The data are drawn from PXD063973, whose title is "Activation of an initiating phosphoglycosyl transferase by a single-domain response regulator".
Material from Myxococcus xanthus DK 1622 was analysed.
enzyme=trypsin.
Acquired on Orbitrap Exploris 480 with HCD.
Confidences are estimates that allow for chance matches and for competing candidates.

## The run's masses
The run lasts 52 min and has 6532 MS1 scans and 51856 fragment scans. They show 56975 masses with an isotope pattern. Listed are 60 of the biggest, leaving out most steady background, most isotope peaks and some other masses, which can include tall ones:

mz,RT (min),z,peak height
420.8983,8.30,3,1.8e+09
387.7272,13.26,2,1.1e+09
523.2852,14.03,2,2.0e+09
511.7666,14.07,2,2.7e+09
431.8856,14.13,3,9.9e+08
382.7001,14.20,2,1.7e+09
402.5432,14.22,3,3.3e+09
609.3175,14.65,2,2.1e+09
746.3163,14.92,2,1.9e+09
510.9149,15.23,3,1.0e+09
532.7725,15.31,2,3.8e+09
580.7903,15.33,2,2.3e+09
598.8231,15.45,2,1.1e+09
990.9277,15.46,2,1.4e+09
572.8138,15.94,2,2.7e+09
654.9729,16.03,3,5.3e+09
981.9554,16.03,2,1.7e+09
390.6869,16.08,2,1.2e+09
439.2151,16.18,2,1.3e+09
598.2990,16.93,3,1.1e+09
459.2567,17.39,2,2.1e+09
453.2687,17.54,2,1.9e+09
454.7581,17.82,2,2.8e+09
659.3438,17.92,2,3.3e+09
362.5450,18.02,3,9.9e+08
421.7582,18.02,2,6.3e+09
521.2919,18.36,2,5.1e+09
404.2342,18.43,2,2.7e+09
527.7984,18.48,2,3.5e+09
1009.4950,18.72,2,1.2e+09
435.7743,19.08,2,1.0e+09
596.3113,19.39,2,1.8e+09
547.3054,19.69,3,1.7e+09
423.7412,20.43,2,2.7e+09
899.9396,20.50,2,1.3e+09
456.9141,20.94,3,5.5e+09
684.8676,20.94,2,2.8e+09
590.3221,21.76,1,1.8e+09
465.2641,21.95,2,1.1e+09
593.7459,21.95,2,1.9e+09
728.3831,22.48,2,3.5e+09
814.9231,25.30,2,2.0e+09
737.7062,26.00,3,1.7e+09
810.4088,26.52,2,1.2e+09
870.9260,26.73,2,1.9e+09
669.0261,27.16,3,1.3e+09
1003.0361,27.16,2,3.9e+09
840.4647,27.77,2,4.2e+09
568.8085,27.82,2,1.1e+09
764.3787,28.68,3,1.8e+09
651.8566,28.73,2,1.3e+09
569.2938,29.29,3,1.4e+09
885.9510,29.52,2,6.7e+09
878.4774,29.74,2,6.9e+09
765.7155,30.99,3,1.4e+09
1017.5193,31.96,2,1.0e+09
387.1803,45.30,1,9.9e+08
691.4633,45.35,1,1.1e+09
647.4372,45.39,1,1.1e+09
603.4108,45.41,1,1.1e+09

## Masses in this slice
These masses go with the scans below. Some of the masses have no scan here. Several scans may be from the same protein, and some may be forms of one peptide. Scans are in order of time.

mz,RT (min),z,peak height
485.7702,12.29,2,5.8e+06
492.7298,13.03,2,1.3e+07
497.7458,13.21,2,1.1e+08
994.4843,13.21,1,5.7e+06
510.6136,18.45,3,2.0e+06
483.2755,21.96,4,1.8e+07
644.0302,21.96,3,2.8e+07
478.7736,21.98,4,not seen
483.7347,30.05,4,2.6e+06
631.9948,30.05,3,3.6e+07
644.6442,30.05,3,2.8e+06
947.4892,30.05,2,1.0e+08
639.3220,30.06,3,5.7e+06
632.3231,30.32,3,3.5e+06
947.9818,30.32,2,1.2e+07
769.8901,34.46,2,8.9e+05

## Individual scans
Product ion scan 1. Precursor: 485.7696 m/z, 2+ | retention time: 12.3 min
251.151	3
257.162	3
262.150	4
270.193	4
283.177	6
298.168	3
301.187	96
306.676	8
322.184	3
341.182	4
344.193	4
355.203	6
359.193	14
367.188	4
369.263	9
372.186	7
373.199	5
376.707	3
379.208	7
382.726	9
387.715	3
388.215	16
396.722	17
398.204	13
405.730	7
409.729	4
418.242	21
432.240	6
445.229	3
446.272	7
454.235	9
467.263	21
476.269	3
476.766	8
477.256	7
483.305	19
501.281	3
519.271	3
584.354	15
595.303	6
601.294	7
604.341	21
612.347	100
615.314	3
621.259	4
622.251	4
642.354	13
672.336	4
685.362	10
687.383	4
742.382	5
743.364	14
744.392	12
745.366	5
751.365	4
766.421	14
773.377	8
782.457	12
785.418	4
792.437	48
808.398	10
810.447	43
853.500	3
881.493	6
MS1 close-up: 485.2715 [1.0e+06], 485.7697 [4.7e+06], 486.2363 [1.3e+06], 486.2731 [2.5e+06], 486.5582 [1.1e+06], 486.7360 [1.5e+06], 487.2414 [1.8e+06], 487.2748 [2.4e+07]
Explained peaks: b5 612.347, b7-H2O 792.437, b7 810.447, b4 483.305, b7-H2O++ 396.722, a5 584.354, y4 359.193, a7 782.457, b3 369.263, precursor-H2O++ 476.766, b5++ 306.676, precursor-NH3++ 477.256, b7++ 405.730, b6++ 355.203, b8 881.493, b8-H2O++ 432.240, b2 270.193, y4-H2O 341.182, b5-NH3++ 298.168
Peptide call: RIVNEPTAA
Posterior probability: 85%
Runners-up: RLVNEPTAA, probability 10%
Mass alone cannot separate the I and L versions.

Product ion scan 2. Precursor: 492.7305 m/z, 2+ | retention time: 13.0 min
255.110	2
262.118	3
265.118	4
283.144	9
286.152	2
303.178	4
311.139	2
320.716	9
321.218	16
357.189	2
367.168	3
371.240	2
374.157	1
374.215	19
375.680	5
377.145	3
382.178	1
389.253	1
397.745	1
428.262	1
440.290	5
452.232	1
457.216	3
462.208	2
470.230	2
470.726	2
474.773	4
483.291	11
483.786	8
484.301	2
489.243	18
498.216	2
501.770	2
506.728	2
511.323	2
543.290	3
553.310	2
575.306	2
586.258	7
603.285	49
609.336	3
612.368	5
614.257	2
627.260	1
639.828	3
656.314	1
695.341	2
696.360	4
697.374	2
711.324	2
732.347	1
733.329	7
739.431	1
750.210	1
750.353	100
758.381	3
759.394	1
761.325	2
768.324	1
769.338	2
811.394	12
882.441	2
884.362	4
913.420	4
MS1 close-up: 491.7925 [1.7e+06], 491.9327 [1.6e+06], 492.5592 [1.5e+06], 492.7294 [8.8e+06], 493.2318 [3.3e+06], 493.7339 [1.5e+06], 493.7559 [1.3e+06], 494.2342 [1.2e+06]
Explained peaks: y6 750.353, y5 603.285, y3 374.215, y4 489.243, internal-YF-CO 283.144, y5-NH3 586.258, y6-NH3 733.329, y6++ 375.680, y2 303.178, y7 913.420, internal-FN 262.118, y6-NH3++ 367.168, internal-FND 377.145, y7++ 457.216, y2-NH3 286.152, internal-YF 311.139, y3-NH3 357.189, y6-H2O 732.347, b3 382.178
Peptide call: AYFNDAQR
Posterior probability: 99%

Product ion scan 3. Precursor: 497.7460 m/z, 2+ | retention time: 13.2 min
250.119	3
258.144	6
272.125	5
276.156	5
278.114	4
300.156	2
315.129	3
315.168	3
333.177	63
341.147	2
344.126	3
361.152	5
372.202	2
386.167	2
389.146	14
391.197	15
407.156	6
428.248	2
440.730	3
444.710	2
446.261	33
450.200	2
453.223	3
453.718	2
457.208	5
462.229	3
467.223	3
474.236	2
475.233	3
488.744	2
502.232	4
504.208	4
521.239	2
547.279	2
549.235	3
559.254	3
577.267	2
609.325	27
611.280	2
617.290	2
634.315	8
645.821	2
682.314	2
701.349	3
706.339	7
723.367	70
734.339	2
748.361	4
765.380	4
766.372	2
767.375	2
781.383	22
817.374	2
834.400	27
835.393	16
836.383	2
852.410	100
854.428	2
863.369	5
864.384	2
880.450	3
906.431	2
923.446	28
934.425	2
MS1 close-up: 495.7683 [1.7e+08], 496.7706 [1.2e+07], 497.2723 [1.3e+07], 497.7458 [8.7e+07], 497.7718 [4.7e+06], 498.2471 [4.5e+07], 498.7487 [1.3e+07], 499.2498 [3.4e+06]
Explained peaks: y7 852.410, y6 723.367, y3 333.177, y4 446.261, y8 923.446, y7-H2O 834.400, y5 609.325, internal-NYL 391.197, internal-ENY-H2O 389.146, y6-NH3 706.339, internal-ENY 407.156, y2-H2O 258.144, y2 276.156, b3 272.125, internal-NY 278.114, y8++ 462.229, internal-AEN 315.129, b5 549.235, y3-H2O 315.168, y8-H2O++ 453.223, internal-NY-CO 250.119, a5 521.239, y8-NH3++ 453.718, y4-H2O 428.248, b4 386.167, internal-LGE 300.156, precursor-H2O++ 488.744
Peptide call: AAENYLGEK
Posterior probability: 99%

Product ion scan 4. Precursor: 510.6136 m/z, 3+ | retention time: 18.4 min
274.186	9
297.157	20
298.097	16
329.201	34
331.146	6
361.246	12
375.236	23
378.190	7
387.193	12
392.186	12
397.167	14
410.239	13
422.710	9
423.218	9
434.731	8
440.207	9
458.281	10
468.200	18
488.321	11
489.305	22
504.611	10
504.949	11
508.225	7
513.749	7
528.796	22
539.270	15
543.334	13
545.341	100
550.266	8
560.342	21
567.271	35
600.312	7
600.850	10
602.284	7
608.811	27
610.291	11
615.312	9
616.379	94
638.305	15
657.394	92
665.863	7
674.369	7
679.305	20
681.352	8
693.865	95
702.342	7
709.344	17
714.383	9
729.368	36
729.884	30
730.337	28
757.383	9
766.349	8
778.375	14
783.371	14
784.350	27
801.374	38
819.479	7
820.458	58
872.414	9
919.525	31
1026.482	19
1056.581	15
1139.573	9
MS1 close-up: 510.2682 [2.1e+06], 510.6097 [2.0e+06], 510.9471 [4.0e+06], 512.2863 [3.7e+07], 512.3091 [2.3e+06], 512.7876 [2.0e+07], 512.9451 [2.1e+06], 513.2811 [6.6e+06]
Explained peaks: y5 545.341, y6 616.379, b8 801.374, b8-NH3 784.350, y3 375.236, b8-H2O 783.371, b8-H2O++ 392.186, y4 488.321, precursor-H2O+++ isotope 504.949, precursor-H2O+++ 504.611, y2 274.186, b6 615.312, y13++ 665.863
Peptide call: QATKDAGEIAGLTVR
Posterior probability: 99%
Looks chimeric with: AAGLC[Carbamidomethyl]HVYPAGAITK, charge 3, m/z 510.27; its peaks: y3 361.246, y5 489.305, y6 560.342, y7 657.394, b7 709.344, y8 820.458, b8 872.414, y9 919.525, y10 1056.581

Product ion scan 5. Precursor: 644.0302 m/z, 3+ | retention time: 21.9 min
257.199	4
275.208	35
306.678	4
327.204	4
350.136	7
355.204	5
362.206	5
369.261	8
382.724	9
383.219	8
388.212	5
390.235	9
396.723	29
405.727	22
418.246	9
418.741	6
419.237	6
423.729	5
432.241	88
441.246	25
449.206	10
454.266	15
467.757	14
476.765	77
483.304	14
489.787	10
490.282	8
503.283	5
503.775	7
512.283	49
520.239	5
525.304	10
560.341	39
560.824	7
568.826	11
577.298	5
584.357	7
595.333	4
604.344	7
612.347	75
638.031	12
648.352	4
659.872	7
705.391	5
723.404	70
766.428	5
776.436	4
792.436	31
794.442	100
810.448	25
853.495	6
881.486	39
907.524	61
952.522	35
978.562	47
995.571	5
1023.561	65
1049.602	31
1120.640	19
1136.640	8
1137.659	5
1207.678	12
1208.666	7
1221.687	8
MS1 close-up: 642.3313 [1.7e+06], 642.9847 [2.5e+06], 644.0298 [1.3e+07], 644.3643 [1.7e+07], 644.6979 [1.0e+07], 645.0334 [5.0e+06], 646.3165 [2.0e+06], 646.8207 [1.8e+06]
Against scan 1, this peptide measures about 959.54 Da heavier. The peaks in common include that scan's b3, b4, b5, b5++, b6++, b7, b7++ and b8.
Explained peaks: y7 794.442, b8-H2O++ 432.241, b9++ 476.765, b5 612.347, y6 723.404, b10 1023.561, y8 907.524, b10++ 512.283, y9 978.562, y5 560.341, b8 881.486, y2 275.208, b9 952.522, b7-H2O 792.436, y10 1049.602, b7-H2O++ 396.723, b8++ 441.246, b7 810.448, b7++ 405.727, y11 1120.640, y8++ 454.266, b9-H2O++ 467.757, b4 483.304, precursor-H2O+++ 638.031, b12 1207.678, b11++ 568.826, y9++ 489.787, y10++ 525.304, internal-YGLD 449.206, y3 390.235, y12 1221.687, b3 369.261, b11 1136.640, b10-NH3++ 503.775, y11++ 560.824, b12++ 604.344, y13++ 659.872, a8 853.495, y6-H2O 705.391, y6++ 362.206, b10-H2O++ 503.283, a10 995.571, b6++ 355.204, b5++ 306.678, y7-H2O 776.436, y2-H2O 257.199, b12-H2O++ 595.333, internal-IVN 327.204
Peptide call: RIVNEPTAAALAYGLDKK
Posterior probability: 99%

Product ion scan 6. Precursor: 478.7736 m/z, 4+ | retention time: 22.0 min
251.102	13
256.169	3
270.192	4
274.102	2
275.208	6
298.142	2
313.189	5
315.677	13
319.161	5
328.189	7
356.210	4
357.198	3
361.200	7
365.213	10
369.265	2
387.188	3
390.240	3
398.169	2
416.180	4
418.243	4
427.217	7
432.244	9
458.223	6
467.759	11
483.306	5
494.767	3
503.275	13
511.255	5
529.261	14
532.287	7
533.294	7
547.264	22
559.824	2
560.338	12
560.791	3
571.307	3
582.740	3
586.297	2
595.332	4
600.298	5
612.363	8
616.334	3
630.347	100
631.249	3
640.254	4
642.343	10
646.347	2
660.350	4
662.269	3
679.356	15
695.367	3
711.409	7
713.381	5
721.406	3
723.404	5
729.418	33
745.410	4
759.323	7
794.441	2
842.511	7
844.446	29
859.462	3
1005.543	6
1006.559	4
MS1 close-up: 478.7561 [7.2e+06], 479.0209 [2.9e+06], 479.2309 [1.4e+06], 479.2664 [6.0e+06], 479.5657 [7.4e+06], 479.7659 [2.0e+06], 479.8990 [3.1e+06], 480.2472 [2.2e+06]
Against scan 5, the neutral mass is about 18.00 Da lighter. Shared peaks include scan 5's b3, b4, y2, y3, y5, y6 and y7. Shifted by that mass, divided by the ion's charge: scan 5's b8++ to 432.244, b9++ to 467.759, b10 to 1005.543, b10++ to 503.275, b11++ to 559.824.
Explained peaks: b10++ 503.275, y5 560.338, b9++ 467.759, y13-NH3++ 642.343, b8++ 432.244, b10 1005.543, y2 275.208, b4 483.306, y6 723.404, b12++ 595.332, b2 270.192, b10-NH3++ 494.767, y3 390.240, y7 794.441, b3 369.265, b11++ 559.824
Peptide call: RIVNEPT[Dehydrated]AAALAYGLDKK
Posterior probability: 50%
Runners-up: RIVNE[Dehydrated]PTAAALAYGLDKK, probability 35%
Too few site-determining ions to place the modification firmly.

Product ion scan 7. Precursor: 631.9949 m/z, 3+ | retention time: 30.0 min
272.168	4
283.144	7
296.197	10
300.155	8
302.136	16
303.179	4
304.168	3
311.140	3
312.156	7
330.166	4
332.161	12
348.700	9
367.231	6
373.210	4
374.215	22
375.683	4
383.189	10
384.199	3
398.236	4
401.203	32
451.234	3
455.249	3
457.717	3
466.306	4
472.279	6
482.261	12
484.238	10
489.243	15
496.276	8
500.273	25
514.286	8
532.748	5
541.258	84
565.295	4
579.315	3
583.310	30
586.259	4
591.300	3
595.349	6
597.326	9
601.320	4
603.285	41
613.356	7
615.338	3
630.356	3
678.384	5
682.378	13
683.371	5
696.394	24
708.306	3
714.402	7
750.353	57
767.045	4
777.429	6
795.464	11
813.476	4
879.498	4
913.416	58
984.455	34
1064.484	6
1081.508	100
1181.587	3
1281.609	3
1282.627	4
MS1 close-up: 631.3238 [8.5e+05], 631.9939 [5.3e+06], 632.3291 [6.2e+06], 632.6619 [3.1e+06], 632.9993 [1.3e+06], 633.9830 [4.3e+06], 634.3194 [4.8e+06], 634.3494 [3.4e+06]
Against scan 2, this peptide measures about 909.52 Da heavier. Recurring here: that scan's y2, y3, y4, y5, y6, y6++ and y7.
Explained peaks: y9 1081.508, y9++ 541.258, y7 913.416, y6 750.353, y5 603.285, y8 984.455, b4 401.203, b5 500.273, b7-H2O 696.394, y3 374.215, internal-TEA 302.136, y4 489.243, internal-PAY 332.161, b5-H2O 482.261, b8-H2O 795.464, b4-H2O 383.189, internal-EAV 300.155, b3-H2O 312.156, internal-YF-CO 283.144, b7 714.402, b6 613.356, y9-NH3 1064.484, b6-H2O 595.349, a5 472.279, y9-NH3++ 532.748, b8 813.476, b3 330.166, y2 303.179, y5-NH3 586.259, a4 373.210, y6++ 375.683, internal-YF 311.140
Peptide call: VTEAVITVPAYFNDAQR
Posterior probability: 99%

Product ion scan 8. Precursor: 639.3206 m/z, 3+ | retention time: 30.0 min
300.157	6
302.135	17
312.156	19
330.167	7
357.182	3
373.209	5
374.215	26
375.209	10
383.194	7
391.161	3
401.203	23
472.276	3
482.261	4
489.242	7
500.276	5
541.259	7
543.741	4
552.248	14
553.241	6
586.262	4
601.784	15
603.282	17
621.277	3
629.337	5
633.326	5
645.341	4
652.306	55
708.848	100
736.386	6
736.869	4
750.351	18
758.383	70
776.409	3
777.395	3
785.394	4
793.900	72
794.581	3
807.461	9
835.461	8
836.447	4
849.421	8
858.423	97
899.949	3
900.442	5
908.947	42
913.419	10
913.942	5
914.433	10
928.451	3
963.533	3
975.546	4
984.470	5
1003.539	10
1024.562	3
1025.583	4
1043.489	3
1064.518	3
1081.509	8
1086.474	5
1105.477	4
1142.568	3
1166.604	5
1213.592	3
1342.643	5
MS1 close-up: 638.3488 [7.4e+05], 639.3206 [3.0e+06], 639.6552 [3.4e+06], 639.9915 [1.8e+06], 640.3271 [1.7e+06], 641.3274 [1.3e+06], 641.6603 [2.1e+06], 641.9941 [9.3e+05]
Explained peaks: no assignments
Peptide call: unidentified

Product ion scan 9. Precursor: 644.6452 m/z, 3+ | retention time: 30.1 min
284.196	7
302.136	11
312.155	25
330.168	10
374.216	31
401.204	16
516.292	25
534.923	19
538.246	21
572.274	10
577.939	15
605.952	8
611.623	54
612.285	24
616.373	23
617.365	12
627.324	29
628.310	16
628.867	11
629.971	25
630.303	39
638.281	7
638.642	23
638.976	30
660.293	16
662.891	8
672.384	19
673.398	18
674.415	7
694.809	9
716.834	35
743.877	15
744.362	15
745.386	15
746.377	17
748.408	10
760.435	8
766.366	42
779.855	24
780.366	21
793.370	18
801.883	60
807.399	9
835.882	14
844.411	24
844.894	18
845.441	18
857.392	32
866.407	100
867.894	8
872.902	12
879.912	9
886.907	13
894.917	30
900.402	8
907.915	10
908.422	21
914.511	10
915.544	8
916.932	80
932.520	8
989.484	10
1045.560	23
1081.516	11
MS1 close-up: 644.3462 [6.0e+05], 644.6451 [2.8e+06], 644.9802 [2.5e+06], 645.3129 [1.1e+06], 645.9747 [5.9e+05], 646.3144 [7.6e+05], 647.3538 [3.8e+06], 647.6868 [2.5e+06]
Explained peaks: no assignments
Peptide call: not identified

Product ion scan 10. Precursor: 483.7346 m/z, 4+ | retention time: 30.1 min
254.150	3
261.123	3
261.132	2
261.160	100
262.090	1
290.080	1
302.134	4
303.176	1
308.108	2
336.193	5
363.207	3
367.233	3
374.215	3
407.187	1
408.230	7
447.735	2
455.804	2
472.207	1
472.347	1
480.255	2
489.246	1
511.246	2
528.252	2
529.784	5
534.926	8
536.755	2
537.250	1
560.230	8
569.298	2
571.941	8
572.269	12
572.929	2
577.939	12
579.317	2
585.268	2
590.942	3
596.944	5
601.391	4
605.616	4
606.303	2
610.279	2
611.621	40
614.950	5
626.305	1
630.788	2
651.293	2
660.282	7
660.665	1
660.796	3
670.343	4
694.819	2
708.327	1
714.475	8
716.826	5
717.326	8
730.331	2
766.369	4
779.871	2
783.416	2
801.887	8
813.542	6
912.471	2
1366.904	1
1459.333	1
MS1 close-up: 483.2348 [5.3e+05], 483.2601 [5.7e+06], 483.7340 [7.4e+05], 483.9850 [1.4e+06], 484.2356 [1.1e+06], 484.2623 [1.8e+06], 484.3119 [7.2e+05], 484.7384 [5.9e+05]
Explained peaks: y14++ 801.887, y12++ isotope 717.326, y9++ 560.230, y11++ 660.282, y12++ 716.826, y13++ 766.369, y3 374.215, y11-H2O++ 651.293, y12-NH3++ 708.327, y2 303.176
Peptide call: VTEAVITVPAYFNDAQR with a calcium ion in place of two protons (+37.947 Da); the site is not settled
Posterior probability: 40%

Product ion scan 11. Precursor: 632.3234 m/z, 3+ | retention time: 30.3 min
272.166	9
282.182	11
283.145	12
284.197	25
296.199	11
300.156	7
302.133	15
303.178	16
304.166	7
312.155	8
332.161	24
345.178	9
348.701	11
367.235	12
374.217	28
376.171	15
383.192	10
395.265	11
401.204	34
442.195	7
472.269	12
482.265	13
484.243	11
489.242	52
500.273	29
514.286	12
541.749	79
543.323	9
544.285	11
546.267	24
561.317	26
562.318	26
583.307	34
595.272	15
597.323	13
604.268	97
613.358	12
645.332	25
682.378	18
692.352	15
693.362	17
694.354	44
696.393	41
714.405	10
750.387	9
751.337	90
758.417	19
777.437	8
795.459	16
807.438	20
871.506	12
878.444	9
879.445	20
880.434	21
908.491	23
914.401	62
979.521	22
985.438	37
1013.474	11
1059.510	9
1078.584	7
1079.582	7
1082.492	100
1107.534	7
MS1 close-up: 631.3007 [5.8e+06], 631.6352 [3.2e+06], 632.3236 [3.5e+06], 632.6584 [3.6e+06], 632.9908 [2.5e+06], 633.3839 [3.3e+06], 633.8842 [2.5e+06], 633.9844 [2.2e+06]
Compared with scan 7, the neutral mass is about 0.99 Da heavier. Shared peaks include that scan's b4, b5, b6, b7, y2, y3 and y4. Shifted by that mass, divided by the ion's charge: scan 7's y5 to 604.268, y6 to 751.337, y6++ to 376.171, y7 to 914.401, y8 to 985.438.
Explained peaks: y9 1082.492, y5 604.268, y6 751.337, y9++ 541.749, y7 914.401, y4 489.242, b7-H2O 696.393, y8 985.438, b4 401.204, b5 500.273, y3 374.217, internal-AVI 284.197, internal-PAY 332.161, y2 303.178, b8-H2O 795.459, y6++ 376.171, internal-TEA 302.133, b5-H2O 482.265, b6 613.358, b7 714.405, b4-H2O 383.192, b3-H2O 312.155, internal-EAV 300.156
Peptide call: VTEAVITVPAYFN[Deamidated]DAQR
Posterior probability: 99%

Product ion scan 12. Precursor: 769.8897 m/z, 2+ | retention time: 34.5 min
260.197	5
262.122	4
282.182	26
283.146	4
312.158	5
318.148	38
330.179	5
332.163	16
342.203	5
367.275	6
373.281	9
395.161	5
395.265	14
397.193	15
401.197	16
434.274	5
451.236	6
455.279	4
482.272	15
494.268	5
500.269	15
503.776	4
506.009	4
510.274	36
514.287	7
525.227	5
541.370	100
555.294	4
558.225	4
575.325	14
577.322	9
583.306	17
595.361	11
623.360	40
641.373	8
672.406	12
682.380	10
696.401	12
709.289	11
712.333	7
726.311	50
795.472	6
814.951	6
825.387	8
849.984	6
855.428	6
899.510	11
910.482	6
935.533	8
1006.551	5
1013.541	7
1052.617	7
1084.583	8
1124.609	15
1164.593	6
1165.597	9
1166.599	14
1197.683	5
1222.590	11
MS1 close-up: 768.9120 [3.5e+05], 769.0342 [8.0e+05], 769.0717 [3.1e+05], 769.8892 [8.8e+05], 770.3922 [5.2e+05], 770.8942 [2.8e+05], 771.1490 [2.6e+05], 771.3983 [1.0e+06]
Compared with scan 7, the neutral mass is about 355.20 Da lighter. The peaks in common include that scan's b4 and b5. Moved by the same mass: scan 7's y6 to 395.161 (y3 here), y7 to 558.225 (y4 here), y9 to 726.311 (y6 here).
Explained peaks: y6 726.311, b4 401.197, b5 500.269, b5-H2O 482.272, b7-H2O 696.401, y6-NH3 709.289, y7 825.387, b8-H2O 795.472, y3 395.161, b3-H2O 312.158, y4 558.225
Peptide call: VTEAVITVPAYFND
Posterior probability: 90%

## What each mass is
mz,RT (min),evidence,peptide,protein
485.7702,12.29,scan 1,RIVNEPTAA,dnaK
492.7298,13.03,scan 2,AYFNDAQR,dnaK
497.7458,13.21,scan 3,AAENYLGEK,dnaK
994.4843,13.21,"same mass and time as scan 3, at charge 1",AAENYLGEK,dnaK
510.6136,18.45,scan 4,QATKDAGEIAGLTVR,dnaK
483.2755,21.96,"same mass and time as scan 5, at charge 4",RIVNEPTAAALAYGLDKK,dnaK
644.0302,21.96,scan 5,RIVNEPTAAALAYGLDKK,dnaK
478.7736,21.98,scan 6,RIVNEPT[Dehydrated]AAALAYGLDKK (site uncertain),dnaK
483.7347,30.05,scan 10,"VTEAVITVPAYFNDAQR plus a calcium ion in place of two protons (+37.947 Da), site not determined (only a guess)","dnaK, if the peptide is right"
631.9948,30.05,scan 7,VTEAVITVPAYFNDAQR,dnaK
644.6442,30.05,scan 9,unlabelled,-
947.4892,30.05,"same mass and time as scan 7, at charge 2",VTEAVITVPAYFNDAQR,dnaK
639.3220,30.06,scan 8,unlabelled,-
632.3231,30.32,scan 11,VTEAVITVPAYFN[Deamidated]DAQR,dnaK
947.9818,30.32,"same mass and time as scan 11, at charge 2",VTEAVITVPAYFN[Deamidated]DAQR,dnaK
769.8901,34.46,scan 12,VTEAVITVPAYFND,dnaK

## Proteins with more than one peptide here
- Scans 1, 2, 3, 4, 5, 6, 7, 11 and 12: 7 peptides of Chaperone protein DnaK (dnaK, Q1D7I0). These scans cover residues 124-182 of its 636 residues. Scan 10 may belong here too.